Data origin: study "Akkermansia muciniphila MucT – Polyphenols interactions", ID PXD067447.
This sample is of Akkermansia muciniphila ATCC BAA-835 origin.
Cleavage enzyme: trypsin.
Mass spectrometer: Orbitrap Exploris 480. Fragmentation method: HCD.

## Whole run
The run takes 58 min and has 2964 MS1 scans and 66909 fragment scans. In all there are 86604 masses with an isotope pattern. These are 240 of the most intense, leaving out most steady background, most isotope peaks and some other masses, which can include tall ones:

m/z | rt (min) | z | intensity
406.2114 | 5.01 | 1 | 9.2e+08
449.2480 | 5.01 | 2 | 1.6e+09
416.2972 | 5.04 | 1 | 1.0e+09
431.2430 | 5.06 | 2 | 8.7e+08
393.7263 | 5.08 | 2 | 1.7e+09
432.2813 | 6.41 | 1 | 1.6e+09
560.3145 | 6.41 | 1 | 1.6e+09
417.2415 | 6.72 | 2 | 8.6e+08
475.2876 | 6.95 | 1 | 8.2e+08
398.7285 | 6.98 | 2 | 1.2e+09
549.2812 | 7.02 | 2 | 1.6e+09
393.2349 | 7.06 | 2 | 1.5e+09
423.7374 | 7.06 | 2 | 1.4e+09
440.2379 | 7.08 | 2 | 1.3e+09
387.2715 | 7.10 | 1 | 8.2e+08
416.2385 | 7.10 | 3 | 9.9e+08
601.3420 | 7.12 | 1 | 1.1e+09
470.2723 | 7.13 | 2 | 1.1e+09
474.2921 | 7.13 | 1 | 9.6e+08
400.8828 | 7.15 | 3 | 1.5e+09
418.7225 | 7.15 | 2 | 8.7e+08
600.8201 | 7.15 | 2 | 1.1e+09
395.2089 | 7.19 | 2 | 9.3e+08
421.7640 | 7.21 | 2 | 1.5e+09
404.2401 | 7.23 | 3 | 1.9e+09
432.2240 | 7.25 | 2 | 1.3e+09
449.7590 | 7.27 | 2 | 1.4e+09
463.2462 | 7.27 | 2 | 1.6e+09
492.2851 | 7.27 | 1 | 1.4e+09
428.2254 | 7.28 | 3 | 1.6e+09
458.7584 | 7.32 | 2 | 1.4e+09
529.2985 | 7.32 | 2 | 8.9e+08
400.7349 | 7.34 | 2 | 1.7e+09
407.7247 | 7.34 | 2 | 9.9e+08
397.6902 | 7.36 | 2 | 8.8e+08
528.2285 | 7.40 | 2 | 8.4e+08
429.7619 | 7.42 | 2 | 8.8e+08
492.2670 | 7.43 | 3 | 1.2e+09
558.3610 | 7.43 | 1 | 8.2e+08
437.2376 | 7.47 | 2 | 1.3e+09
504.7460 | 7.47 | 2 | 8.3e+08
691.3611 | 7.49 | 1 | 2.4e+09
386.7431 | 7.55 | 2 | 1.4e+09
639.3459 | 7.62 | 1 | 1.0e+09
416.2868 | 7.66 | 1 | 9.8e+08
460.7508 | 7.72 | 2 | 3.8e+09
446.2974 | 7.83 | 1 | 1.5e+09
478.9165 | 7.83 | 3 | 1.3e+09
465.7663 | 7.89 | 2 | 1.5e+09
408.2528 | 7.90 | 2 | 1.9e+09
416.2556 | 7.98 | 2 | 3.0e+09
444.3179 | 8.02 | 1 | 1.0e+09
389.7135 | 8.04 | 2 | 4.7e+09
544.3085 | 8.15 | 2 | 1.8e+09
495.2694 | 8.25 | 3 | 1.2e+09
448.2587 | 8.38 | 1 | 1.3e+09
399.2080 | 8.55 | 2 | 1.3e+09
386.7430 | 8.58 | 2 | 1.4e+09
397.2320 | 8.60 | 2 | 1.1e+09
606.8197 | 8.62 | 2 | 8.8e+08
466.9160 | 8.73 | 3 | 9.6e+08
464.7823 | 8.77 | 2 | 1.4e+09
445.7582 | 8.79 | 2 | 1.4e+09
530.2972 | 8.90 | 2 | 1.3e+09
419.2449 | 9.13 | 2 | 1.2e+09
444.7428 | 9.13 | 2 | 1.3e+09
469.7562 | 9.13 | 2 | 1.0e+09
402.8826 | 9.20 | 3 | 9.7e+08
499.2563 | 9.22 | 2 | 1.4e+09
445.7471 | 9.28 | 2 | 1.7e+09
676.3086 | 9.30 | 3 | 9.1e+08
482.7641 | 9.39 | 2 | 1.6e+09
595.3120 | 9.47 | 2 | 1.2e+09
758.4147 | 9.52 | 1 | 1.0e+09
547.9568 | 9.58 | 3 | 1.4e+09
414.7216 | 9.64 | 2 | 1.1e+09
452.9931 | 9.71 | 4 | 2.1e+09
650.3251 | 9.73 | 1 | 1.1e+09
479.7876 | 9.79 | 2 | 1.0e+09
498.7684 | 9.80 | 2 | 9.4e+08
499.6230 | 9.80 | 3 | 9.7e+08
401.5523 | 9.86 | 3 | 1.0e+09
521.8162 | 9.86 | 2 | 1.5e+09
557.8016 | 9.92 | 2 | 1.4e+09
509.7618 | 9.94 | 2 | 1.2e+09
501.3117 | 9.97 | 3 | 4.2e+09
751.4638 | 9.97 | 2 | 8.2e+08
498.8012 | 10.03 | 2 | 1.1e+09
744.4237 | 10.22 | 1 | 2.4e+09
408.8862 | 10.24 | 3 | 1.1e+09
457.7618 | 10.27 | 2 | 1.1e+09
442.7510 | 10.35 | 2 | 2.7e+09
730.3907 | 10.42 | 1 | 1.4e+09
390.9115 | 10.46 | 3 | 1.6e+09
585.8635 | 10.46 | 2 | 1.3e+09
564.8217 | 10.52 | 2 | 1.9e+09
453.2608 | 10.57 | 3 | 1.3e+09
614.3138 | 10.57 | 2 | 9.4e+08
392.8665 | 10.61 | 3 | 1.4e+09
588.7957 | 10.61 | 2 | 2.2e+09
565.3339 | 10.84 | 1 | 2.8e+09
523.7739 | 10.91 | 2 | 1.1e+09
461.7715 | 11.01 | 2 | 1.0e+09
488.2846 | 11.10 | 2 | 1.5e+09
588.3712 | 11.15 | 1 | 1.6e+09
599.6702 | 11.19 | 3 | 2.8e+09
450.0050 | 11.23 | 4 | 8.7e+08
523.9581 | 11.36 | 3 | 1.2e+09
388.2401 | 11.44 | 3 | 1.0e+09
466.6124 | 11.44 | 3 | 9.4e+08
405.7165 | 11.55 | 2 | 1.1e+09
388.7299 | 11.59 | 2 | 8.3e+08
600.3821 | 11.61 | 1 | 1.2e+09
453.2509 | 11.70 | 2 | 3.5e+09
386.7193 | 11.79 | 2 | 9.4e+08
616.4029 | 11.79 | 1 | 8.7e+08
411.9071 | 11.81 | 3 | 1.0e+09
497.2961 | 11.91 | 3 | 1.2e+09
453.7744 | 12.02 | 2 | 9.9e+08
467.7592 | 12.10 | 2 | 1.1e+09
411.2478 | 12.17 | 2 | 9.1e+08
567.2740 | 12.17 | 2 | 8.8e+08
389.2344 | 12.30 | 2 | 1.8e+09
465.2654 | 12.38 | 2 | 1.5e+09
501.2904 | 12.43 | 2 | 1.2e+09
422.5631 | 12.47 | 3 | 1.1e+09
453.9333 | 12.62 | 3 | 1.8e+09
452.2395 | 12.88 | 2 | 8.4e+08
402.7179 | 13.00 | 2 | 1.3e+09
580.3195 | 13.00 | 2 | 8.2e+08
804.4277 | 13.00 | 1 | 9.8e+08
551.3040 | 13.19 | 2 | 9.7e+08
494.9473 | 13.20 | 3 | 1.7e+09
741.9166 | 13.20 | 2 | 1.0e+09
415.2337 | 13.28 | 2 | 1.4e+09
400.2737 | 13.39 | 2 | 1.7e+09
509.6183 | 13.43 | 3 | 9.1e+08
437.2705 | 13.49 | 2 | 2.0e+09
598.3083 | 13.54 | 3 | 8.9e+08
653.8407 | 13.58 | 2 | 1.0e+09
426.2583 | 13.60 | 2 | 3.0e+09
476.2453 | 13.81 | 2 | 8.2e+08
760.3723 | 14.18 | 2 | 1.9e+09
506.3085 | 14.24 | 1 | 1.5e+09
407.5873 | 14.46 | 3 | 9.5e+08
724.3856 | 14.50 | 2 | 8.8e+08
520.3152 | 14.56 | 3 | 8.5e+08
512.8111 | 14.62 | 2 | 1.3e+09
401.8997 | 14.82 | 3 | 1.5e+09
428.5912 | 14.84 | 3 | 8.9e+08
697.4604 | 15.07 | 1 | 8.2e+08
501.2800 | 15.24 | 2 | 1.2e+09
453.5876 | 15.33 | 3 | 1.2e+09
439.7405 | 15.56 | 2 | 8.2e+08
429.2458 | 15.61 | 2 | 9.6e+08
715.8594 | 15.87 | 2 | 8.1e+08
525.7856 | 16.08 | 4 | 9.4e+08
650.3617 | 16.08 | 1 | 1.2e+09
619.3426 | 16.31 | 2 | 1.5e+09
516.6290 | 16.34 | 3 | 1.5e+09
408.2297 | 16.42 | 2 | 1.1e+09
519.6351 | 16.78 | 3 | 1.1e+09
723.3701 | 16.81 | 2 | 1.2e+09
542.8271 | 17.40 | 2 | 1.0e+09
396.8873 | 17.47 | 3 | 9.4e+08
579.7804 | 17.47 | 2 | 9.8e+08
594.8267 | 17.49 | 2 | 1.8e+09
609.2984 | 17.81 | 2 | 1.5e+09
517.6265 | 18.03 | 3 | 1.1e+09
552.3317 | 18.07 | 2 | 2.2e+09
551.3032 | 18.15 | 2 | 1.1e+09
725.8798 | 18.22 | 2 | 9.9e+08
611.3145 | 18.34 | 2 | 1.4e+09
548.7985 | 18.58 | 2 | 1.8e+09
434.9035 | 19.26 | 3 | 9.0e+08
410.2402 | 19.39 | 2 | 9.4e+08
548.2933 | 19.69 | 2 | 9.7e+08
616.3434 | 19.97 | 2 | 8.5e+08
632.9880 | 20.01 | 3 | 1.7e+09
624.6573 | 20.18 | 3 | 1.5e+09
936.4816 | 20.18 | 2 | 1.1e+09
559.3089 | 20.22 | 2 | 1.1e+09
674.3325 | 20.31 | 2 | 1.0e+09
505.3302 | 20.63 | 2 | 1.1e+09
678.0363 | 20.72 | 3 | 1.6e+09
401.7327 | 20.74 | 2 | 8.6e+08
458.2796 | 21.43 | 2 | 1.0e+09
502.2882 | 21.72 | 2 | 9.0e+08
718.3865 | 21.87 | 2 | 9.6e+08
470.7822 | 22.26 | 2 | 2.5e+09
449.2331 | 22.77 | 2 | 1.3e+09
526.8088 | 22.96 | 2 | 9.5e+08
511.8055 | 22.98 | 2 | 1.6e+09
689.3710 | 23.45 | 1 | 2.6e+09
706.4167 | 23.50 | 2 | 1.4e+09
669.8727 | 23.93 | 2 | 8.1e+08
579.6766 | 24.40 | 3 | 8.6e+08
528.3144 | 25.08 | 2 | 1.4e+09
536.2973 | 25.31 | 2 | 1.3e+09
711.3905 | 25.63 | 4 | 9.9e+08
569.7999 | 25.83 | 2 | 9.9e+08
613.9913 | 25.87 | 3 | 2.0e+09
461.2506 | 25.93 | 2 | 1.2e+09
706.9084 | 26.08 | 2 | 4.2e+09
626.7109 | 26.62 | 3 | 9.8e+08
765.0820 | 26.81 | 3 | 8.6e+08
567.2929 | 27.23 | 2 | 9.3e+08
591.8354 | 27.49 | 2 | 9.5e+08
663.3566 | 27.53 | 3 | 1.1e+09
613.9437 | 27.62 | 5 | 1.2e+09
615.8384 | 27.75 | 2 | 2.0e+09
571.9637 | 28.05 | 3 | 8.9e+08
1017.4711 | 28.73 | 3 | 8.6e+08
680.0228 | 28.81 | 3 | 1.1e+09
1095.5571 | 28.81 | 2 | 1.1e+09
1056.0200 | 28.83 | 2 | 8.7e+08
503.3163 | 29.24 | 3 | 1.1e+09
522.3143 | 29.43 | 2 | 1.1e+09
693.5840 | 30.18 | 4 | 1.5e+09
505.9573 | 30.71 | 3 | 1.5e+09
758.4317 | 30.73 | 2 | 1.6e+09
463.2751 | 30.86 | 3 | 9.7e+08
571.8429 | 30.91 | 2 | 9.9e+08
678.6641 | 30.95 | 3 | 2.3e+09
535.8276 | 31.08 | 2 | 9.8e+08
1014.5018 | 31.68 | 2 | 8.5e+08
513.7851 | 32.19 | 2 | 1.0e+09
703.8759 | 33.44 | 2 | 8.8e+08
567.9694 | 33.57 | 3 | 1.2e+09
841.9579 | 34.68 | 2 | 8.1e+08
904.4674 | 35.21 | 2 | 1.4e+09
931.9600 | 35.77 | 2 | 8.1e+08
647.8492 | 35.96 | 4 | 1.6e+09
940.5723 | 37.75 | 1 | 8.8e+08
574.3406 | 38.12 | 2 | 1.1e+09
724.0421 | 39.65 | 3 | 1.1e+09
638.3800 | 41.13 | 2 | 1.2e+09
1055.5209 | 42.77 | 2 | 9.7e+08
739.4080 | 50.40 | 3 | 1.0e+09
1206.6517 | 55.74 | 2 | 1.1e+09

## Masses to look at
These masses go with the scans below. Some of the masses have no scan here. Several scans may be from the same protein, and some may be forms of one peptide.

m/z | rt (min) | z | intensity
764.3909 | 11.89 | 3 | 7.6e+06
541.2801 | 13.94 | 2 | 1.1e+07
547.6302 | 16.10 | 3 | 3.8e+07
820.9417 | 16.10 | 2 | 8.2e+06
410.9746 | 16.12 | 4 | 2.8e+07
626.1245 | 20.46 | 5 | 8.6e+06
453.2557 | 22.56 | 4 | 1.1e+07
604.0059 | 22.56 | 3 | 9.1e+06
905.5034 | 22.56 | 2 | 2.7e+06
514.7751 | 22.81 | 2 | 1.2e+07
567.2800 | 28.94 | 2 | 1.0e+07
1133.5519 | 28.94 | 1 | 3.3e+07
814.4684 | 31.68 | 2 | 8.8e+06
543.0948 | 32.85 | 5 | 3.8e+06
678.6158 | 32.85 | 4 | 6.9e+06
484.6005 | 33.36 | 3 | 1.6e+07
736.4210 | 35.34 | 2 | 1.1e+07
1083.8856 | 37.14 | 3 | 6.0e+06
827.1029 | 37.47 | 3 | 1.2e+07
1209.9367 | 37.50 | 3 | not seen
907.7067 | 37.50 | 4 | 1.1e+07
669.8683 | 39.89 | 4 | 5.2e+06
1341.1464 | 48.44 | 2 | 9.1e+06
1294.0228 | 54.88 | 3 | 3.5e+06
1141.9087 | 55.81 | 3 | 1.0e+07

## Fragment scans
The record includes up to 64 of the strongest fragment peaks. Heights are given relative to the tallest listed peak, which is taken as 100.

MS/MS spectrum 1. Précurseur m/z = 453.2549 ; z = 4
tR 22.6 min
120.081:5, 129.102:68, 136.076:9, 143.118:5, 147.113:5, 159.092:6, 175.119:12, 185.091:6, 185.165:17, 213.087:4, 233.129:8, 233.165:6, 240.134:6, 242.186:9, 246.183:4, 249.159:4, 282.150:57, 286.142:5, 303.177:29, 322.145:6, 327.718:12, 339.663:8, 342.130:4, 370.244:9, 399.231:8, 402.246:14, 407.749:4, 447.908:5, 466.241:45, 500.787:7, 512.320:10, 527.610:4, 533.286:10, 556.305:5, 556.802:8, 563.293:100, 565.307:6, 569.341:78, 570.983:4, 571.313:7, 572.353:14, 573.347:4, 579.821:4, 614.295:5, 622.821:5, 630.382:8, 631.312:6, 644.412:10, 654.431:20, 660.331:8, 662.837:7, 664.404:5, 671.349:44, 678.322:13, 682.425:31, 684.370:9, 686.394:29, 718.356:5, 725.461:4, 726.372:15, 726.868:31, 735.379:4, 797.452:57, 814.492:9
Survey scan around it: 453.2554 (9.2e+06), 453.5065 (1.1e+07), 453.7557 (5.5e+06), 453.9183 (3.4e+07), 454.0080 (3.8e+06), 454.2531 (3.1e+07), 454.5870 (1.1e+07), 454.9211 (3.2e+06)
Best hit: VLKQPDEWKNGINIR
Probability correct: 99%
Protein: Uncharacterized protein (Amuc_1945, B2UNP2)
Identified fragments: 159.092 (Imm-W); 175.119 (y1); 185.165 (a2); 342.130 (int. PDE); 370.244 (int. LKQ); 399.231 (y7-NH3++); 402.246 (y3); 407.749 (y7++); 447.908 (y11+++); 500.787 (y8++); 533.286 (y13+++); 556.305 (y9-H2O++); 556.802 (y9-NH3++); 565.307 (y9++); 570.983 (y14+++); 571.313 (y14+++ M+1); 572.353 (y5); 622.821 (y10++); 662.837 (y11-NH3++); 671.349 (y11++); 686.394 (y6); 726.372 (y12-H2O++); 726.868 (y12-NH3++); 735.379 (y12++); 814.492 (y7)
Probably co-isolated: IRELGIDPYGAR (3+, m/z 453.92): 303.177 (y3); 466.241 (y4); 512.320 (b4); 563.293 (y5); 569.341 (b5); 678.322 (y6); 682.425 (b6); 797.452 (b7)

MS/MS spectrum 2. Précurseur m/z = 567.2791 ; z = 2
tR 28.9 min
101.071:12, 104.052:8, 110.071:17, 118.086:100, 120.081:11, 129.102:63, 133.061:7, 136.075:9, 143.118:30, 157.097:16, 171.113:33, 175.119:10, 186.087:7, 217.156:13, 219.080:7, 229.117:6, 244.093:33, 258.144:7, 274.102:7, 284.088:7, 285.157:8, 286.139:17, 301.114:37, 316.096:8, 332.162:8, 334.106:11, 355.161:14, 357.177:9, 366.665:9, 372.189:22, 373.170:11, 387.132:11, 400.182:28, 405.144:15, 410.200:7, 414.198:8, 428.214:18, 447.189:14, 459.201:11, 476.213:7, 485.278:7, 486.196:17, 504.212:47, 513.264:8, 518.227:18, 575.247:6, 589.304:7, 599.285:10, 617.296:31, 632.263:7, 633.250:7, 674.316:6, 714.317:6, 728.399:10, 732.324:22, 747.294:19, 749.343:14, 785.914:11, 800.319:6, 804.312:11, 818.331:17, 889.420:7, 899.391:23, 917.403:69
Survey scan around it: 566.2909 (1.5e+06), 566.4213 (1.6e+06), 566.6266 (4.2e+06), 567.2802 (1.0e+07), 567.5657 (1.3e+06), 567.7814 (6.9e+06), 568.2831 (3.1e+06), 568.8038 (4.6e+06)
Best hit: VADSMIDQGVV
Probability correct: 99%
Protein: Glutamate dehydrogenase (Amuc_2051, B2UP90)
Identified fragments: 101.071 (Imm-Q); 104.052 (Imm-M); 118.086 (y1); 129.102 (int. GV-CO); 143.118 (a2); 157.097 (int. GV); 171.113 (b2); 186.087 (int. QG); 217.156 (y2); 219.080 (int. SM); 229.117 (int. ID); 244.093 (int. DQ); 258.144 (a3); 274.102 (int. ADS); 285.157 (int. QGV); 286.139 (b3); 301.114 (int. DQG); 316.096 (int. DSM-H2O); 332.162 (int. SMI); 334.106 (int. DSM); 355.161 (b4-H2O); 357.177 (int. IDQ); 373.170 (b4); 400.182 (int. DQGV); 405.144 (int. ADSM); 414.198 (int. IDQG); 447.189 (int. DSMI); 486.196 (b5-H2O); 504.212 (b5); 589.304 (a6); 599.285 (b6-H2O); 617.296 (b6); 714.317 (b7-H2O); 732.324 (b7); 899.391 (b9-H2O); 917.403 (b9)

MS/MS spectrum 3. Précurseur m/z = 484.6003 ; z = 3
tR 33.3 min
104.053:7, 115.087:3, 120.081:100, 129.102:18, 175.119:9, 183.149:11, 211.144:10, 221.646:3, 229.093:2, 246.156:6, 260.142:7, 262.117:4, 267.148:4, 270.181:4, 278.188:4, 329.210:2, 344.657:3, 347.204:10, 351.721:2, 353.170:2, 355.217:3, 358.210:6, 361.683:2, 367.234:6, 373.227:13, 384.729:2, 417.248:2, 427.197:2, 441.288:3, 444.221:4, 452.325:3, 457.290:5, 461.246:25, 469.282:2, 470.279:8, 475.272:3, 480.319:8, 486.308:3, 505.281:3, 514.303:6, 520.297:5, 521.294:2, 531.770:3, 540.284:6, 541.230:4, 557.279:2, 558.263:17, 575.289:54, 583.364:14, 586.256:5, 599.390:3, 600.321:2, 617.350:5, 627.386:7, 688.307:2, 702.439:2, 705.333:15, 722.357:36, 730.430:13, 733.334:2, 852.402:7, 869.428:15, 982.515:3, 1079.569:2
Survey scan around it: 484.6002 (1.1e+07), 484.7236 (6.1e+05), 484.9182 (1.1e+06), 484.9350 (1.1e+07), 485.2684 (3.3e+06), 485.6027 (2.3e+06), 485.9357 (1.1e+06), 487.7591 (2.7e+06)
Best hit: MKIPLFFNNTAR
Probability correct: 99%
Protein: Diacylglycerol kinase catalytic region (Amuc_1643, B2UM19)
Identified fragments: 104.053 (Imm-M); 120.081 (Imm-F); 175.119 (y1); 183.149 (int. IP-CO); 211.144 (int. IP); 229.093 (int. NN); 246.156 (y2); 260.142 (b2); 262.117 (int. FN); 347.204 (y3); 353.170 (y6-NH3++); 355.217 (b3-H2O); 358.210 (int. PLF); 361.683 (y6++); 373.227 (b3); 444.221 (y4-NH3); 452.325 (int. KIPL); 461.246 (y4); 470.279 (b4); 505.281 (int. PLFF); 531.770 (y9-NH3++); 540.284 (y9++); 557.279 (y5-H2O); 558.263 (y5-NH3); 575.289 (y5); 583.364 (b5); 702.439 (a6); 705.333 (y6-NH3); 722.357 (y6); 730.430 (b6); 852.402 (y7-NH3); 869.428 (y7); 982.515 (y8); 1079.569 (y9)

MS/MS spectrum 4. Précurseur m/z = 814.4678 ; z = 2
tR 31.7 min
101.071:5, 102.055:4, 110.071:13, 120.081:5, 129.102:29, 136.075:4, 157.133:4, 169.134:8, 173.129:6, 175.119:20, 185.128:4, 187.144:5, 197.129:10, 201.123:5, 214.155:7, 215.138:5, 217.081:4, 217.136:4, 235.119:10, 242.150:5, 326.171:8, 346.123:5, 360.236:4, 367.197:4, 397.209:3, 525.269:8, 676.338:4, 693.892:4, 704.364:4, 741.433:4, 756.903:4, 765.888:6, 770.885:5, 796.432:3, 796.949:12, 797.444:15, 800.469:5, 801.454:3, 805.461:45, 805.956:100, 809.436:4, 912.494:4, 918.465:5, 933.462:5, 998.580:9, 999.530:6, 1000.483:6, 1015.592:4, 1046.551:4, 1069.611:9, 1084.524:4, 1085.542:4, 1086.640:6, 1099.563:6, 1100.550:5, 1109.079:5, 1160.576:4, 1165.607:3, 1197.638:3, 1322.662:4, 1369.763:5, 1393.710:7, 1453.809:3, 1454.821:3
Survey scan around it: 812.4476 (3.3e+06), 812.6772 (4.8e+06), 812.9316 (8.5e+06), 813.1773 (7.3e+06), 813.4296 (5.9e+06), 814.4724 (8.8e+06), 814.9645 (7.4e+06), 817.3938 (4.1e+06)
Best hit: QLSNVAGSLLNLSRR
Probability correct: 90%
Protein: Uncharacterized protein (Amuc_1945, B2UNP2)
Identified fragments: 101.071 (a1); 173.129 (int. LS-CO); 175.119 (y1); 201.123 (int. LS); 214.155 (a2); 242.150 (b2); 525.269 (b5-NH3); 693.892 (y13++); 741.433 (y6-NH3); 805.461 (precursor-H2O++); 805.956 (precursor-NH3++); 998.580 (y9-NH3); 1015.592 (y9); 1069.611 (y10-NH3); 1086.640 (y10); 1369.763 (y13-NH3); 1453.809 (b14); 1454.821 (b14 M+1)

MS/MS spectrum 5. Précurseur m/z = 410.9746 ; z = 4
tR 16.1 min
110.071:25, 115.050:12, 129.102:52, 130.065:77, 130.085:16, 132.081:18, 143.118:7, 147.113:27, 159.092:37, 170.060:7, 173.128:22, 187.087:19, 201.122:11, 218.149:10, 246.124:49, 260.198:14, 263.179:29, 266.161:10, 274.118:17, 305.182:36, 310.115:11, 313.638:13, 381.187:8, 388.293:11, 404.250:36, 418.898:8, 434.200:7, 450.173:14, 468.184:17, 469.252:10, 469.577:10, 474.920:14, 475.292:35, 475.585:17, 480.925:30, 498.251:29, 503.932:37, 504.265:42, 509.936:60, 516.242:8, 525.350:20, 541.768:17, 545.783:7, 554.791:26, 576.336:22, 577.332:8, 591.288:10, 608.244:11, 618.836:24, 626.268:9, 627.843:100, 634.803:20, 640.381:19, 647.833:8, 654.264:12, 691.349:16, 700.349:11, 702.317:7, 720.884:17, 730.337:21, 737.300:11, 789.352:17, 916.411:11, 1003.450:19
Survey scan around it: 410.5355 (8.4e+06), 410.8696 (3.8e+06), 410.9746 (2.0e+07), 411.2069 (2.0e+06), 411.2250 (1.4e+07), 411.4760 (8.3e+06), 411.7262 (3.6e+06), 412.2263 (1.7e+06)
Best hit: LSWTREEVDHKLK
Probability correct: 99%
Protein: Glutamate dehydrogenase (Amuc_2051, B2UP90)
Identified fragments: 110.071 (Imm-H); 129.102 (y1-H2O); 130.085 (y1-NH3); 147.113 (y1); 159.092 (Imm-W); 173.128 (a2); 201.122 (b2); 260.198 (y2); 263.179 (y4++); 381.187 (int. DHK); 388.293 (y3); 418.898 (y10+++); 480.925 (y11+++); 509.936 (y12+++); 516.242 (int. TREE); 525.350 (y4); 618.836 (y10-H2O++); 627.843 (y10++); 640.381 (y5); 691.349 (b11++); 720.884 (y11++)
Probably co-isolated: DGHSAWTAVSAK (3+, m/z 410.54): 218.149 (y2); 305.182 (y3); 310.115 (b3); 404.250 (y4); 468.184 (b5); 576.336 (y6); 654.264 (b6)

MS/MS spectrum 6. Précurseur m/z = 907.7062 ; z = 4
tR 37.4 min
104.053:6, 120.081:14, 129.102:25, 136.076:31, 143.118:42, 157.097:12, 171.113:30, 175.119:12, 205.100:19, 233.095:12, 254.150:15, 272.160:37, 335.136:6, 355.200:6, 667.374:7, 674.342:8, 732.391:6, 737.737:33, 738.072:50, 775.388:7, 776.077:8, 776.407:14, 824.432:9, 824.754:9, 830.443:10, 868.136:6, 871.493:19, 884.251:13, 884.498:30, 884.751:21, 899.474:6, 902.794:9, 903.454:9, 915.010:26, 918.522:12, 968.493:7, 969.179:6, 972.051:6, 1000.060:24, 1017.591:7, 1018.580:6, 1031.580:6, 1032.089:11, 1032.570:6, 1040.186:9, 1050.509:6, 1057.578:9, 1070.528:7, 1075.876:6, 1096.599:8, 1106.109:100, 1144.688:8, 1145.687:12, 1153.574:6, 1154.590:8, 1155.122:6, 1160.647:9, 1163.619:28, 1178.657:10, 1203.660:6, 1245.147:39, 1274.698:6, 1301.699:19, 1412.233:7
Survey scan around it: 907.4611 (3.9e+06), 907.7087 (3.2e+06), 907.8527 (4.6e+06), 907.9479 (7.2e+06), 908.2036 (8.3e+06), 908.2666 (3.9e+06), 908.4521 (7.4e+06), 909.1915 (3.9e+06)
Best hit: AVTMSDSNGYIYDPDGISPEKLAWVMELKNKR
Probability correct: 99%
Protein: Glutamate dehydrogenase (Amuc_2051, B2UP90)
Identified fragments: 104.053 (Imm-M); 136.076 (Imm-Y); 143.118 (a2); 171.113 (b2); 175.119 (y1); 205.100 (int. TM-CO); 233.095 (int. TM); 254.150 (b3-H2O); 272.160 (b3); 335.136 (int. NGY); 355.200 (int. PEK); 737.737 (y19+++); 738.072 (y19+++ M+1); 776.077 (y20+++); 776.407 (y20+++ M+1); 830.443 (y21+++); 868.136 (y22+++); 871.493 (y14++); 903.454 (precursor-NH3++++); 915.010 (y15++); 918.522 (y7); 1000.060 (y17++); 1017.591 (y8); 1057.578 (y18++); 1075.876 (y28+++); 1106.109 (y19++); 1155.122 (y20-NH3++); 1163.619 (y20++); 1203.660 (y9); 1245.147 (y21++); 1274.698 (y10); 1301.699 (y22++)

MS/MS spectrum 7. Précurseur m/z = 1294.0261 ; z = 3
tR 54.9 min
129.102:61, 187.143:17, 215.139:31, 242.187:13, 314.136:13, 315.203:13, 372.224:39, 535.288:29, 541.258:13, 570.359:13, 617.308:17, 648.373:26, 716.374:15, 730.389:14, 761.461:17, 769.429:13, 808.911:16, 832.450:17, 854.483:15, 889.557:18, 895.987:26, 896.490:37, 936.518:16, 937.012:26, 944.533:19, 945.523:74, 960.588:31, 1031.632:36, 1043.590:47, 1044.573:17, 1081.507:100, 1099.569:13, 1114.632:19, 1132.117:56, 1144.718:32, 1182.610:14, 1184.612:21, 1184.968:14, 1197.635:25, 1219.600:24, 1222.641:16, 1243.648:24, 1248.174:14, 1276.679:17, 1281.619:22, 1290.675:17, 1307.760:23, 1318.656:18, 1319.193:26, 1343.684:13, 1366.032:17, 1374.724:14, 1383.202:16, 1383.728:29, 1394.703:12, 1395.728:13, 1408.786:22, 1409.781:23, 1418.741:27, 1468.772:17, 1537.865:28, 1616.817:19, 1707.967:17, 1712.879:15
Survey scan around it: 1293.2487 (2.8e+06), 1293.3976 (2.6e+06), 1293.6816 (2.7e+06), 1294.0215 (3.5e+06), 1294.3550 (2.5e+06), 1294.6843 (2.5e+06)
Best hit: TLIKNGCTLVAEGANMPTDLEGIETYLAAKILYGPAK via the M+1 peak
Probability correct: 90%
Protein: Glutamate dehydrogenase (Amuc_2051, B2UP90)
Identified fragments: 129.102 (y1-H2O); 187.143 (a2); 215.139 (b2); 242.187 (int. IK); 314.136 (int. PTD); 315.203 (y3); 372.224 (y4); 535.288 (y5); 570.359 (b5); 648.373 (y6); 730.389 (b7); 761.461 (y7); 769.429 (y14++); 808.911 (b16++); 854.483 (y16++); 889.557 (y8); 944.533 (b9); 960.588 (y9); 1031.632 (y10); 1043.590 (b10); 1114.632 (b11); 1132.117 (y21++); 1144.718 (y11); 1184.612 (y34+++); 1197.635 (y22++); 1307.760 (y12); 1383.202 (y26++); 1418.741 (y27++); 1537.865 (y14); 1616.817 (b16); 1707.967 (y16)

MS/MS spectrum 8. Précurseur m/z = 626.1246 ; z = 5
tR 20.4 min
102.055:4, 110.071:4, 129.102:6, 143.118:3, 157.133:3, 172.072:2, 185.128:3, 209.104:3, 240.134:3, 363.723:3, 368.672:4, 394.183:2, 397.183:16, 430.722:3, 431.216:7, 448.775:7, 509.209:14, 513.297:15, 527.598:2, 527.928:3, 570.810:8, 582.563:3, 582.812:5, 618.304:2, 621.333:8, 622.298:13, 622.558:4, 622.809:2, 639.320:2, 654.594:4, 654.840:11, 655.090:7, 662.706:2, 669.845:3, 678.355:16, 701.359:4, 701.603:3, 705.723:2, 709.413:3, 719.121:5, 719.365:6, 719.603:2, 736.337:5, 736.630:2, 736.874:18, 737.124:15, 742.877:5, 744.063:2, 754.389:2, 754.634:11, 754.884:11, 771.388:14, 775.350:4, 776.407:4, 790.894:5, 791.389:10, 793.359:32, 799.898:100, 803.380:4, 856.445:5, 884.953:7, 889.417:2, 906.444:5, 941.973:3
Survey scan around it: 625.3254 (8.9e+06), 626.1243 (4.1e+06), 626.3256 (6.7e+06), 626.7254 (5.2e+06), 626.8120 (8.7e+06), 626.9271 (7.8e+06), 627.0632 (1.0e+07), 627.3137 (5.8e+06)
Best hit: no confident match
Several fragments fit a peptide of similar m/z: HAGQDLNGIGGENTDEGLPVRAAGR (4+, m/z 626.81): 209.104 (b2); 394.183 (b4); 509.209 (b5); 622.298 (b6); 736.337 (b7); 793.359 (b8); 906.444 (b9)

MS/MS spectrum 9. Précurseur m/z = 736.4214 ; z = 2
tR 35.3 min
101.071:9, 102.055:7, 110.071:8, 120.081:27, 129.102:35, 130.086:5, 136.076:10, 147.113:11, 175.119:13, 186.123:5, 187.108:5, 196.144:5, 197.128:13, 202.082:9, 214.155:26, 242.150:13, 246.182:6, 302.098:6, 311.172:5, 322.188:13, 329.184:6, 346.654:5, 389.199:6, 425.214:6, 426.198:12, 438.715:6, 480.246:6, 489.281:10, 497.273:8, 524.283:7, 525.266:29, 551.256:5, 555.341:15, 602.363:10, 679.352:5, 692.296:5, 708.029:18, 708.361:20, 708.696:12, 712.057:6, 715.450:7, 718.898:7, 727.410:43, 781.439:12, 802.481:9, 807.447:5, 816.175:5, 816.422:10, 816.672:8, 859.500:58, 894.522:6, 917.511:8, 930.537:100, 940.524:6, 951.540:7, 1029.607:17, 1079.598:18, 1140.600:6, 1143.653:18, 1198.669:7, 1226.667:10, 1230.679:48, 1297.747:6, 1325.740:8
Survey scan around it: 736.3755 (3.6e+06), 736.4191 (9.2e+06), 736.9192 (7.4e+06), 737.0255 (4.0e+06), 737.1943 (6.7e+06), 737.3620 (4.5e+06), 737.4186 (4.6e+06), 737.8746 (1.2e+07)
Against scan 4, this peptide measures about 156.09 Da lighter. The peaks in common include that scan's b2 and y1. Moved by the same mass: scan 4's y9 to 859.500 (y8 here), y10 to 930.537 (y9 here).
Best hit: QLSNVAGSLLNLSR
Probability correct: 90%
Protein: Uncharacterized protein (Amuc_1945, B2UNP2)
Identified fragments: 101.071 (a1); 175.119 (y1); 202.082 (int. SN); 214.155 (a2); 242.150 (b2); 311.172 (b3-H2O); 329.184 (b3); 425.214 (b4-H2O); 426.198 (b4-NH3); 489.281 (y4); 524.283 (b5-H2O); 525.266 (b5-NH3); 602.363 (y5); 715.450 (y6); 727.410 (precursor-H2O++); 802.481 (y7); 859.500 (y8); 930.537 (y9); 1029.607 (y10); 1079.598 (b11-H2O); 1143.653 (y11); 1230.679 (y12); 1325.740 (y13-H2O)
Probably co-isolated: RIWVPELGQFVK (2+, m/z 736.43): 147.113 (y1); 246.182 (y2); 555.341 (b4); 781.439 (b6); 894.522 (b7); 917.511 (y8); 951.540 (b8); 1226.667 (b10)

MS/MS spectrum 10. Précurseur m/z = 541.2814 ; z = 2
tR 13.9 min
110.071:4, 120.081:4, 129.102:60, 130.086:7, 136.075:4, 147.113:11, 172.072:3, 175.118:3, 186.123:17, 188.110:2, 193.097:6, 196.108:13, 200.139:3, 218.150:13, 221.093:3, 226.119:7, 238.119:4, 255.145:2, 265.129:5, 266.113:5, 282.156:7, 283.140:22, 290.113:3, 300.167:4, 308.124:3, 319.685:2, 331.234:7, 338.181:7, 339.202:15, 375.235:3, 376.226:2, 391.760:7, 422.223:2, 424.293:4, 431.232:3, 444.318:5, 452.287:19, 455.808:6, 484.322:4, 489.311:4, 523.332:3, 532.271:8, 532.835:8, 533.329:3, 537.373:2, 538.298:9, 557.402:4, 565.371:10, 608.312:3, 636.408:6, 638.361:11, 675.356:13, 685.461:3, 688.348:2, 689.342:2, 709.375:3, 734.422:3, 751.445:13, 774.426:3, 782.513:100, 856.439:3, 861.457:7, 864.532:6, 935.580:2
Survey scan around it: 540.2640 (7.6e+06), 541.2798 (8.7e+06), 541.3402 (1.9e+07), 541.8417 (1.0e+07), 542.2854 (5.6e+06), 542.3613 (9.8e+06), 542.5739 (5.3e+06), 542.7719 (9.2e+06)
Best hit: QPFTSVSTSK
Probability correct: 90%
Protein: Uncharacterized protein (Amuc_1945, B2UNP2)
Identified fragments: 120.081 (Imm-F); 129.102 (y1-H2O); 130.086 (y1-NH3); 147.113 (y1); 226.119 (b2); 422.223 (y4); 532.271 (precursor-H2O++); 709.375 (y7); 856.439 (y8)
Probably co-isolated: NGKPQLIIAK (2+, m/z 541.34): 172.072 (b2); 218.150 (y2); 300.167 (b3); 331.234 (y3); 444.318 (y4); 557.402 (y5); 638.361 (b6); 685.461 (y6); 751.445 (b7); 782.513 (y7); 864.532 (b8)

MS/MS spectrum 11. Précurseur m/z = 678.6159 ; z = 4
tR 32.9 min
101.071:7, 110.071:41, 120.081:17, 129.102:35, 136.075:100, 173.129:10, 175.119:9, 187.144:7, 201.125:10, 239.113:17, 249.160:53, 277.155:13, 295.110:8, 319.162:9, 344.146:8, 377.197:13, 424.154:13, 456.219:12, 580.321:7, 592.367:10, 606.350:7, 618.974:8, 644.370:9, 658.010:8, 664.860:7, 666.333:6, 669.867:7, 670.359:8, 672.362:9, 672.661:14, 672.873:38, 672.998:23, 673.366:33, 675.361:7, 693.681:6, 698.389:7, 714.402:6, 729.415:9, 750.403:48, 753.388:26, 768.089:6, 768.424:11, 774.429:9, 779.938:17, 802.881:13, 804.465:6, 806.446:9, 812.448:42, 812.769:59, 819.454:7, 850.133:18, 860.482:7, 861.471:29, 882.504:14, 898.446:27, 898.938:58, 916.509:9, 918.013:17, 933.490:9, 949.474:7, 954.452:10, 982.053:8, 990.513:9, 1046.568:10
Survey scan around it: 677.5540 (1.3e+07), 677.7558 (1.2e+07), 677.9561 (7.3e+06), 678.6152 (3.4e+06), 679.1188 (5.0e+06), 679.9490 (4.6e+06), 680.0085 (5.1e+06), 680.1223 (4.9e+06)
Best hit: YLDDIEKLYTLPARAPVPSLHGKD
Probability correct: 99%
Protein: Uncharacterized protein (Amuc_1945, B2UNP2)
Identified fragments: 110.071 (Imm-H); 136.075 (Imm-Y); 173.129 (int. SL-CO); 201.125 (int. SL); 249.160 (a2); 277.155 (b2); 319.162 (y3); 344.146 (int. LDD); 377.197 (y7++); 456.219 (y4); 580.321 (y11-NH3++); 672.873 (y13++); 675.361 (b11-H2O++); 729.415 (y14++); 753.388 (y7); 779.938 (y15++); 850.133 (y23+++); 861.471 (y16++); 918.013 (y17++); 982.053 (y18++); 990.513 (b8)

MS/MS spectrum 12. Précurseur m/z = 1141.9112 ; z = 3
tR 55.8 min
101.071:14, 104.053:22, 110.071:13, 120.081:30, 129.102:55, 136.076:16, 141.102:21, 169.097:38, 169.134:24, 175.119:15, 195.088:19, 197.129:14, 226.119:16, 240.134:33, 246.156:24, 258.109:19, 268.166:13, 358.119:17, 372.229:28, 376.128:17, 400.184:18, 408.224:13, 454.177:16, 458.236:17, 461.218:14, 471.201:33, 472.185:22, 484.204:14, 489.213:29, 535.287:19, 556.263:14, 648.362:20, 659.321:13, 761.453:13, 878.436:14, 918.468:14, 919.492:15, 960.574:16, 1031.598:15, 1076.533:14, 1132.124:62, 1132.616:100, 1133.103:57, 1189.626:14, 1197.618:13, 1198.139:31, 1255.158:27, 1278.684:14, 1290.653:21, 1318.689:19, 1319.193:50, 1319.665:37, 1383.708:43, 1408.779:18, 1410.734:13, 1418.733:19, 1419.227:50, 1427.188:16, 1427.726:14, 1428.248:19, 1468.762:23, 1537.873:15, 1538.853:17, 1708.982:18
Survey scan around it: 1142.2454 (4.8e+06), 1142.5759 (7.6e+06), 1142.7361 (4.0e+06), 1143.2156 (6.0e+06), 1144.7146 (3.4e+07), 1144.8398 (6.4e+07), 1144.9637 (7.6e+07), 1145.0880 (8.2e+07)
Best hit: NGCTLVAEGANMPTDLEGIETYLAAKILYGPAK
Probability correct: 90%
Protein: Glutamate dehydrogenase (Amuc_2051, B2UP90)
Identified fragments: 104.053 (Imm-M); 129.102 (y1-H2O); 136.076 (Imm-Y); 226.119 (int. GPA); 258.109 (int. AEG); 358.119 (b4-H2O); 372.229 (y4); 376.128 (b4); 461.218 (a5); 471.201 (b5-H2O); 472.185 (b5-NH3); 489.213 (b5); 535.287 (y5); 556.263 (int. PTDLE); 648.362 (y6); 659.321 (b7); 761.453 (y7); 960.574 (y9); 1132.124 (y21++); 1132.616 (y21++ M+1); 1197.618 (y22++); 1318.689 (y25++); 1319.193 (y25++ M+1); 1418.733 (y27++); 1419.227 (y27++ M+1); 1537.873 (y14)

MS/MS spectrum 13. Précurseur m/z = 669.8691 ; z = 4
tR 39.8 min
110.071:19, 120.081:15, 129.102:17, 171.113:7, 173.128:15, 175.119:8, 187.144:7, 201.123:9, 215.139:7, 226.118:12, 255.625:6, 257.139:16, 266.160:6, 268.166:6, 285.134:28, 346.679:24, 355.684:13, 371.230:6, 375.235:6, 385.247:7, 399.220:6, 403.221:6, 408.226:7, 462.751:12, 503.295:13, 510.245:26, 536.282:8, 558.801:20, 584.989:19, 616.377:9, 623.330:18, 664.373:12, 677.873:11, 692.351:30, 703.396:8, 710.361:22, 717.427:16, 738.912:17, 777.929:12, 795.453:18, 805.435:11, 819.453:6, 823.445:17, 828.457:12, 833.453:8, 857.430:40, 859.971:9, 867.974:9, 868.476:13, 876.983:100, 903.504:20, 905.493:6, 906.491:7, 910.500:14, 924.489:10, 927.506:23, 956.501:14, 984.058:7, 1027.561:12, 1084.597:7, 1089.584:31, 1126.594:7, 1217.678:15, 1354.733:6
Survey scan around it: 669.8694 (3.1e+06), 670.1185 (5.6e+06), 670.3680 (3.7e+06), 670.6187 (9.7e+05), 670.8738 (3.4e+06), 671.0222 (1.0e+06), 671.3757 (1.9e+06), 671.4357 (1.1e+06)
Best hit: HFPQLSLTPTSLHKWWTLQLSR
Probability correct: 99%
Protein: Uncharacterized protein (Amuc_1945, B2UNP2)
Identified fragments: 110.071 (Imm-H); 120.081 (Imm-F); 173.128 (int. LS-CO); 175.119 (y1); 187.144 (int. LT-CO); 201.123 (int. LS); 215.139 (int. LT); 226.118 (int. PQ); 255.625 (b4++); 257.139 (a2); 266.160 (int. HK); 285.134 (b2); 346.679 (b6-H2O++); 355.684 (b6++); 375.235 (y3); 403.221 (b7-H2O++); 462.751 (b8++); 503.295 (y4); 510.245 (b4); 536.282 (int. PTSLH); 584.989 (y14+++); 616.377 (y5); 623.330 (b5); 664.373 (int. PTSLHK); 677.873 (y10++); 692.351 (b6-H2O); 710.361 (b6); 717.427 (y6); 777.929 (y12++); 795.453 (a7); 805.435 (b7-H2O); 819.453 (y13-H2O++); 823.445 (b7); 828.457 (y13++); 867.974 (y14-H2O++); 868.476 (y14-H2O++ M+1); 876.983 (y14++); 903.504 (y7); 906.491 (b8-H2O); 924.489 (b8); 927.506 (y15++); 1027.561 (y17++); 1089.584 (y8); 1217.678 (y9); 1354.733 (y10)

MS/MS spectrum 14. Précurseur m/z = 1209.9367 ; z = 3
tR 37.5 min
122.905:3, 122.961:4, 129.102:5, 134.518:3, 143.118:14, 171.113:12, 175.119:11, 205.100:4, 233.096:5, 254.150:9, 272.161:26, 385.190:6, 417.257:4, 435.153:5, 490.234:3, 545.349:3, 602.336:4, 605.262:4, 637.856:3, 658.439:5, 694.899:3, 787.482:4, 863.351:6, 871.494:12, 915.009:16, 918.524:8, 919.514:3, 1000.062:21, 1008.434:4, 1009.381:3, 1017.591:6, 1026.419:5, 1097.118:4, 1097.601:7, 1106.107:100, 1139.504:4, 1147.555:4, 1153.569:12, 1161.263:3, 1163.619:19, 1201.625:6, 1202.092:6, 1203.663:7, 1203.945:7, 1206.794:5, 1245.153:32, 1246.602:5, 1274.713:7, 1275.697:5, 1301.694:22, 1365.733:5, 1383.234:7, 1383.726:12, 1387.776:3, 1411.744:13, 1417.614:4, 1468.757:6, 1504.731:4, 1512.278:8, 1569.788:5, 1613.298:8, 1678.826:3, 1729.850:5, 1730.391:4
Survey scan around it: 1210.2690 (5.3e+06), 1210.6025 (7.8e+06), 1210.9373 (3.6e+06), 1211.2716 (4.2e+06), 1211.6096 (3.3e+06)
Same neutral mass as scan 6, in a different charge state and at about the same time. Recurring here: that scan's y10, y14++, y15++, y17++, y19++, y20++, y21++ and y22++.
Best hit: AVTMSDSNGYIYDPDGISPEKLAWVMELKNKR
Probability correct: 99%
Protein: Glutamate dehydrogenase (Amuc_2051, B2UP90)
Identified fragments: 143.118 (a2); 171.113 (b2); 175.119 (y1); 205.100 (int. TM-CO); 233.096 (int. TM); 254.150 (b3-H2O); 272.161 (b3); 385.190 (b4-H2O); 417.257 (y3); 435.153 (int. TMSD); 490.234 (b5); 545.349 (y4); 602.336 (y9++); 605.262 (b6); 637.856 (y10++); 658.439 (y5); 787.482 (y6); 863.351 (b9); 871.494 (y14++); 915.009 (y15++); 918.524 (y7); 1000.062 (y17++); 1009.381 (b10-NH3); 1017.591 (y8); 1026.419 (b10); 1097.601 (y19-NH3++); 1106.107 (y19++); 1139.504 (b11); 1163.619 (y20++); 1203.663 (y9); 1203.945 (precursor-H2O+++); 1245.153 (y21++); 1274.713 (y10); 1301.694 (y22++); 1383.234 (y23++); 1383.726 (y23++ M+1); 1387.776 (y11); 1411.744 (y24++); 1417.614 (b13); 1468.757 (y25++); 1512.278 (y26++); 1569.788 (y27++); 1613.298 (y28++); 1678.826 (y29++)

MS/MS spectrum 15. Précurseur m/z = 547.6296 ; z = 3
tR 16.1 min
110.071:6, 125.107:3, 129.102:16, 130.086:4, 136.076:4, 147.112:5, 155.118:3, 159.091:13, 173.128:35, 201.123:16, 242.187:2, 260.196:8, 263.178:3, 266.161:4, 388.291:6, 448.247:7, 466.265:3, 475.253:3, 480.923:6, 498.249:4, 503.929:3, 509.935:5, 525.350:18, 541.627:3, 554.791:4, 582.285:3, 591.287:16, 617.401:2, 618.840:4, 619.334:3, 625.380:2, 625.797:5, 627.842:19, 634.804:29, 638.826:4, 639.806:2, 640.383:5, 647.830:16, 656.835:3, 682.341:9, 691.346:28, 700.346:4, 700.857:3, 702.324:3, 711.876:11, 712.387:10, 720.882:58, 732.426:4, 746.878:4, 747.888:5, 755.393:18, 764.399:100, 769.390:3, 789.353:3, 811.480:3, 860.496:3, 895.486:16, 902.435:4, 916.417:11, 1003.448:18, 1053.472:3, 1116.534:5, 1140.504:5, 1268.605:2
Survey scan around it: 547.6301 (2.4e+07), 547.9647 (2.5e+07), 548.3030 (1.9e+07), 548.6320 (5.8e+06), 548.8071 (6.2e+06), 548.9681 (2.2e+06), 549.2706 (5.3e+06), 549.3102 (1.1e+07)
The same neutral mass as scan 5, at another charge and at about the same time. The peaks in common include scan 5's y2, y3, y4, y4++, y10++, y11++, y11+++ and y12+++.
Best hit: LSWTREEVDHKLK
Probability correct: 99%
Protein: Glutamate dehydrogenase (Amuc_2051, B2UP90)
Identified fragments: 110.071 (Imm-H); 129.102 (y1-H2O); 130.086 (y1-NH3); 147.112 (y1); 159.091 (Imm-W); 173.128 (a2); 201.123 (b2); 242.187 (y2-H2O); 260.196 (y2); 263.178 (y4++); 266.161 (int. HK); 388.291 (y3); 480.923 (y11+++); 509.935 (y12+++); 525.350 (y4); 541.627 (precursor-H2O+++); 618.840 (y10-H2O++); 619.334 (y10-NH3++); 627.842 (y10++); 682.341 (b11-H2O++); 691.346 (b11++); 711.876 (y11-H2O++); 720.882 (y11++); 747.888 (b12++); 764.399 (y12++); 902.435 (b7); 1116.534 (b9)

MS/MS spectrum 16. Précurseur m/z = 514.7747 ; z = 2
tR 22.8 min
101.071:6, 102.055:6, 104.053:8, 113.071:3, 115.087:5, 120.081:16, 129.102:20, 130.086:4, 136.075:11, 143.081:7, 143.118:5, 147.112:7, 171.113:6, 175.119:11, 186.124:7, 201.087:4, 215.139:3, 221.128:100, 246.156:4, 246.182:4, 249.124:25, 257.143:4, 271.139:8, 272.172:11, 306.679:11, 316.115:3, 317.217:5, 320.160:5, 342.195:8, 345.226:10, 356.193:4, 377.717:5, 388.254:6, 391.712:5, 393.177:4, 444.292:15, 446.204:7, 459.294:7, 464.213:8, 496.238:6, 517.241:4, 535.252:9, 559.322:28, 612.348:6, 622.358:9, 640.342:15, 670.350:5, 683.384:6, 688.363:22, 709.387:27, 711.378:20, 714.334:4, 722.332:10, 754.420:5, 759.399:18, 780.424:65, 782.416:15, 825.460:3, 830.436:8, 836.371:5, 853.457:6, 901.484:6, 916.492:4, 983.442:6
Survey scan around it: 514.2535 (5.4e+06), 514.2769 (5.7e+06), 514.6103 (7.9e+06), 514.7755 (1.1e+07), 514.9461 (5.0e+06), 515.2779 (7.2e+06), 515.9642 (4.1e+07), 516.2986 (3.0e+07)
Best hit: TFASYAAAVK
Probability correct: 99%
Protein: Uncharacterized protein (Amuc_1945, B2UNP2)
Identified fragments: 115.087 (int. AA-CO); 120.081 (Imm-F); 129.102 (y1-H2O); 130.086 (y1-NH3); 136.075 (Imm-Y); 143.081 (int. AA); 143.118 (int. AV-CO); 147.112 (y1); 171.113 (int. AV); 221.128 (a2); 246.182 (y2); 249.124 (b2); 317.217 (y3); 320.160 (b3); 388.254 (y4); 393.177 (int. ASYA); 459.294 (y5); 622.358 (y6); 709.387 (y7); 780.424 (y8)

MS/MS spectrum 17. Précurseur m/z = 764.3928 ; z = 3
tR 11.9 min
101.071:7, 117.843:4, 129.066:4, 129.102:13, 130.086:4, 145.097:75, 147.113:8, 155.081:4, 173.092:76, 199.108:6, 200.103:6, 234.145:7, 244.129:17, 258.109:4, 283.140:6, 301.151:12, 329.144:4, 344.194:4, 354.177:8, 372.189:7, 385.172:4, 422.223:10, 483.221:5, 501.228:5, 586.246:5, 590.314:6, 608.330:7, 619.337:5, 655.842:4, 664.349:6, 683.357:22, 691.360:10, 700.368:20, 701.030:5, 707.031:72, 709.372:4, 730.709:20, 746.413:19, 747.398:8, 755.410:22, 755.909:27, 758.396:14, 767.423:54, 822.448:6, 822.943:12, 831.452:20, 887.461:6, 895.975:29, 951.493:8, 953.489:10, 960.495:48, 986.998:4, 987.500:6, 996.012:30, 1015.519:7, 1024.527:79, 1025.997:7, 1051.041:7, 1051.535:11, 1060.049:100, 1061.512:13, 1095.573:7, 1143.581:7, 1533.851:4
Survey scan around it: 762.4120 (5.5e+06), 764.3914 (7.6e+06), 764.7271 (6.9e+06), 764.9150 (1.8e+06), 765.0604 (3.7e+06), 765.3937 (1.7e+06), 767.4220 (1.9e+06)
Relative to scan 10, this peptide measures about 1209.61 Da heavier. The peaks in common include scan 10's y1, y4 and y7.
Best hit: TAAGAEEQPAKRQPFTSVSTSK
Probability correct: 99%
Protein: Uncharacterized protein (Amuc_1945, B2UNP2)
Identified fragments: 101.071 (Imm-Q); 129.066 (int. AG); 129.102 (y1-H2O); 130.086 (y1-NH3); 145.097 (a2); 147.113 (y1); 155.081 (b2-H2O); 173.092 (b2); 200.103 (int. AAG); 234.145 (y2); 244.129 (b3); 258.109 (int. EQ); 283.140 (b4-H2O); 301.151 (b4); 329.144 (int. AGAE); 344.194 (a5); 354.177 (b5-H2O); 372.189 (b5); 422.223 (y4); 483.221 (b6-H2O); 501.228 (b6); 590.314 (y6-H2O); 608.330 (y6); 619.337 (y11++); 683.357 (y19+++); 691.360 (y7-H2O); 707.031 (y20+++); 709.372 (y7); 730.709 (y21+++); 758.396 (precursor-H2O+++); 767.423 (y14++); 822.448 (y15-H2O++); 822.943 (y15-NH3++); 831.452 (y15++); 887.461 (y16-NH3++); 895.975 (y16++); 951.493 (y17-H2O++); 953.489 (y9); 960.495 (y17++); 986.998 (y18-H2O++); 987.500 (y18-NH3++); 996.012 (y18++); 1015.519 (y19-H2O++); 1024.527 (y19++); 1051.041 (y20-H2O++); 1051.535 (y20-NH3++); 1060.049 (y20++); 1095.573 (y21++); 1533.851 (y14)

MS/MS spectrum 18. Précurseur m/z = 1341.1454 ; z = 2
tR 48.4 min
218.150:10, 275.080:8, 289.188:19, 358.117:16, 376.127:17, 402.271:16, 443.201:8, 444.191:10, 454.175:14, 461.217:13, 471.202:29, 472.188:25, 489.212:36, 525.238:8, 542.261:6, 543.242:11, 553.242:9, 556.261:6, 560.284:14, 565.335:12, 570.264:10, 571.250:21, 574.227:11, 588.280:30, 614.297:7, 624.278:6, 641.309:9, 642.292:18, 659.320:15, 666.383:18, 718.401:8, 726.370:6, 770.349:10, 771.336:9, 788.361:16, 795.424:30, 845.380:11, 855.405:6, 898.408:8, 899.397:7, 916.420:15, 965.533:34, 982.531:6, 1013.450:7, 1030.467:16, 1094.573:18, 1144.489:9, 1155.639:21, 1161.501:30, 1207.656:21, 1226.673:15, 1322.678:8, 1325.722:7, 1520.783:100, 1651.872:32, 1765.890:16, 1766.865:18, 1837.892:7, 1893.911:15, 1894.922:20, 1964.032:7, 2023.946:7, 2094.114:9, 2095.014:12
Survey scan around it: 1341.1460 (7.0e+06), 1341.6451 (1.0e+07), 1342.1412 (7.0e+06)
Compared with scan 12, the neutral mass is about 742.44 Da lighter. Shared peaks include scan 12's b4, b5 and b7. Moved by the same mass: that scan's y14 to 795.424 (y7 here).
Best hit: NGCTLVAEGANMPTDLEGIETYLAAK
Probability correct: 99%
Protein: Glutamate dehydrogenase (Amuc_2051, B2UP90)
Identified fragments: 218.150 (y2); 275.080 (b3); 289.188 (y3); 358.117 (b4-H2O); 376.127 (b4); 402.271 (y4); 444.191 (int. NMPT); 461.217 (a5); 471.202 (b5-H2O); 472.188 (b5-NH3); 489.212 (b5); 556.261 (int. PTDLE); 560.284 (a6); 565.335 (y5); 571.250 (b6-NH3); 588.280 (b6); 641.309 (b7-H2O); 642.292 (b7-NH3); 659.320 (b7); 666.383 (y6); 770.349 (b8-H2O); 771.336 (b8-NH3); 788.361 (b8); 795.424 (y7); 845.380 (b9); 898.408 (b10-H2O); 899.397 (b10-NH3); 916.420 (b10); 965.533 (y9); 1030.467 (b11); 1094.573 (y10); 1161.501 (b12); 1207.656 (y11); 1322.678 (y12); 1520.783 (y14); 1893.911 (y18); 1894.922 (y18 M+1)

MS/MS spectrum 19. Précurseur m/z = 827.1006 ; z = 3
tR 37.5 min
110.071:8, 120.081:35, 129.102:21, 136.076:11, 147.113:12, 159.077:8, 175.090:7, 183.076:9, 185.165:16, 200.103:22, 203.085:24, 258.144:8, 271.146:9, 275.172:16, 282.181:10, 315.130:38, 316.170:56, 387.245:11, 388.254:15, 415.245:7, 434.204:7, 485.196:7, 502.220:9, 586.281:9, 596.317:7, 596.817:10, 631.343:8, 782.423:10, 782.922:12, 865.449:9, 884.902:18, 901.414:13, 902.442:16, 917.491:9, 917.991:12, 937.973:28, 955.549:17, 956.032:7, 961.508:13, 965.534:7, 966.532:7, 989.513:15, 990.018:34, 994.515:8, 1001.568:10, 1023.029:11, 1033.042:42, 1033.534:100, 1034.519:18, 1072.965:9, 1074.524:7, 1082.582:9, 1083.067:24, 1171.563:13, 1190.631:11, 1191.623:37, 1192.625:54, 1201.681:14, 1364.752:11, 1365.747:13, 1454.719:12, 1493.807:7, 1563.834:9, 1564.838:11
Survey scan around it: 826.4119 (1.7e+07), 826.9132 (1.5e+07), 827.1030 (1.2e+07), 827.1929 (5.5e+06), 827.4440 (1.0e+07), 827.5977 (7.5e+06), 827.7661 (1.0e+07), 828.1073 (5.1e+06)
Best hit: VCLVSGSGNVAQYTVEKLNELGAK
Probability correct: 99%
Protein: Glutamate dehydrogenase (Amuc_2051, B2UP90)
Identified fragments: 129.102 (y1-H2O); 136.076 (Imm-Y); 147.113 (y1); 175.090 (a2); 203.085 (b2); 258.144 (y3-NH3); 275.172 (y3); 316.170 (b3); 387.245 (a4); 388.254 (y4); 415.245 (b4); 631.343 (y6); 782.423 (y14++); 782.922 (y14++ M+1); 917.491 (y17++); 917.991 (y17++ M+1); 989.513 (y19++); 990.018 (y19++ M+1); 1001.568 (y9); 1033.042 (y20++); 1082.582 (y21++); 1190.631 (y23++); 1201.681 (y11); 1364.752 (y12); 1365.747 (y12 M+1); 1563.834 (y14); 1564.838 (y14 M+1)

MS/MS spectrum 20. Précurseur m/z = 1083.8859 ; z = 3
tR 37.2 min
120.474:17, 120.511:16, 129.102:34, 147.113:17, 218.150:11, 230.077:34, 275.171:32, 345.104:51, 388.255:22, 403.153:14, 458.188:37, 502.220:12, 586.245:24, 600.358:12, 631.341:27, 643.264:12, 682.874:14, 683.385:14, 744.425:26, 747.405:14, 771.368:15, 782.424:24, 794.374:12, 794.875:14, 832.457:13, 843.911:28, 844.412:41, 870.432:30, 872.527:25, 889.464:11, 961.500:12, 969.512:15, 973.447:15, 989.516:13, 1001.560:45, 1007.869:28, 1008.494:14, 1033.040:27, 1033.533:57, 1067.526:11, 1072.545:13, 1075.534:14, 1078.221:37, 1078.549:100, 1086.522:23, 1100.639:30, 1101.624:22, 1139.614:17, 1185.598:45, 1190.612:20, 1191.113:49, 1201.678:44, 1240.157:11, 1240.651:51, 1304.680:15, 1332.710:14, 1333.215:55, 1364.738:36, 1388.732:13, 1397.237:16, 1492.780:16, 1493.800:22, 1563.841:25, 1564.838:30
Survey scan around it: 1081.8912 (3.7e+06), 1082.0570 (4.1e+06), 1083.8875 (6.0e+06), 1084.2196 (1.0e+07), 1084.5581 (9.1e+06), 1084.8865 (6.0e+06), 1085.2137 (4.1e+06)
Compared with scan 19, this peptide measures about 770.36 Da heavier. The peaks in common include that scan's y9, y11, y12, y14, y14++, y19++, y20++ and y23++. Shifted by that mass: that scan's b2 to 973.447 (b9 here), b3 to 1086.522 (b10 here), b4 to 1185.598 (b11 here).
Best hit: NDDLQGKVCLVSGSGNVAQYTVEKLNELGAK
Probability correct: 99%
Protein: Glutamate dehydrogenase (Amuc_2051, B2UP90)
Identified fragments: 129.102 (y1-H2O); 147.113 (y1); 218.150 (y2); 230.077 (b2); 275.171 (y3); 345.104 (b3); 388.255 (y4); 458.188 (b4); 586.245 (b5); 631.341 (y6); 643.264 (b6); 682.874 (y12++); 744.425 (y7); 771.368 (b7); 782.424 (y14++); 794.374 (b16++); 794.875 (b16++ M+1); 843.911 (b17++); 844.412 (b17++ M+1); 870.432 (b8); 872.527 (y8); 973.447 (b9); 989.516 (y19++); 1001.560 (y9); 1033.040 (y20++); 1033.533 (y20++ M+1); 1078.221 (precursor-NH3+++); 1078.549 (precursor-NH3+++ M+1); 1086.522 (b10); 1100.639 (y10); 1185.598 (b11); 1190.612 (y23++); 1191.113 (y23++ M+1); 1201.678 (y11); 1240.157 (y24++); 1332.710 (y26++); 1364.738 (y12); 1563.841 (y14); 1564.838 (y14 M+1)

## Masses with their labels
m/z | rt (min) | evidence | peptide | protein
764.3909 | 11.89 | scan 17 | TAAGAEEQPAKRQPFTSVSTSK | Uncharacterized protein (B2UNP2)
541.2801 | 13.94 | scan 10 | QPFTSVSTSK | Uncharacterized protein (B2UNP2)
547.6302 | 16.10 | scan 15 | LSWTREEVDHKLK | Glutamate dehydrogenase (B2UP90)
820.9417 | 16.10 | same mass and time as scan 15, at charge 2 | LSWTREEVDHKLK | Glutamate dehydrogenase (B2UP90)
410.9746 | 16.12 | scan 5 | LSWTREEVDHKLK | Glutamate dehydrogenase (B2UP90)
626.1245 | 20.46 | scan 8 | unlabelled | -
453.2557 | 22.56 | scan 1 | VLKQPDEWKNGINIR | Uncharacterized protein (B2UNP2)
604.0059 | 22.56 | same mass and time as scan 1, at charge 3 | VLKQPDEWKNGINIR | Uncharacterized protein (B2UNP2)
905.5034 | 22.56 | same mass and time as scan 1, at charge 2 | VLKQPDEWKNGINIR | Uncharacterized protein (B2UNP2)
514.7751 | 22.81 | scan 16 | TFASYAAAVK | Uncharacterized protein (B2UNP2)
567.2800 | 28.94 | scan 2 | VADSMIDQGVV | Glutamate dehydrogenase (B2UP90)
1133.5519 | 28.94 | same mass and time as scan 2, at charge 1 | VADSMIDQGVV | Glutamate dehydrogenase (B2UP90)
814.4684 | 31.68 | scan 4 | QLSNVAGSLLNLSRR | Uncharacterized protein (B2UNP2)
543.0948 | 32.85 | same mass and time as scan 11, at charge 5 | YLDDIEKLYTLPARAPVPSLHGKD | Uncharacterized protein (B2UNP2)
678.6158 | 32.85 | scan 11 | YLDDIEKLYTLPARAPVPSLHGKD | Uncharacterized protein (B2UNP2)
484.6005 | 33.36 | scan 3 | MKIPLFFNNTAR | Diacylglycerol kinase catalytic region (B2UM19)
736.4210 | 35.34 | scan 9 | QLSNVAGSLLNLSR | Uncharacterized protein (B2UNP2)
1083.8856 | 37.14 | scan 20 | NDDLQGKVCLVSGSGNVAQYTVEKLNELGAK | Glutamate dehydrogenase (B2UP90)
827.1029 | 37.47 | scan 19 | VCLVSGSGNVAQYTVEKLNELGAK | Glutamate dehydrogenase (B2UP90)
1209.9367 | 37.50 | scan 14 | AVTMSDSNGYIYDPDGISPEKLAWVMELKNKR | Glutamate dehydrogenase (B2UP90)
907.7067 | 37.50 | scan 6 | AVTMSDSNGYIYDPDGISPEKLAWVMELKNKR | Glutamate dehydrogenase (B2UP90)
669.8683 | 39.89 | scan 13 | HFPQLSLTPTSLHKWWTLQLSR | Uncharacterized protein (B2UNP2)
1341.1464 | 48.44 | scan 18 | NGCTLVAEGANMPTDLEGIETYLAAK | Glutamate dehydrogenase (B2UP90)
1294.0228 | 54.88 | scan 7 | TLIKNGCTLVAEGANMPTDLEGIETYLAAKILYGPAK via the M+1 peak | Glutamate dehydrogenase (B2UP90)
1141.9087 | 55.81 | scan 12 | NGCTLVAEGANMPTDLEGIETYLAAKILYGPAK | Glutamate dehydrogenase (B2UP90)

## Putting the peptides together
- Scans 1, 4, 9, 10, 11, 13, 16 and 17: 8 peptides of Uncharacterized protein (Amuc_1945, B2UNP2). These scans cover residues 79-100, 129-143, 312-333, 388-402, 470-479 and 495-518 of its 518 residues.
- Scans 2, 5, 6, 7, 12, 14, 15, 18, 19 and 20: 8 peptides of Glutamate dehydrogenase (Amuc_2051, B2UP90). These scans cover residues 226-288, 334-370, 391-403 and 441-451 of its 451 residues.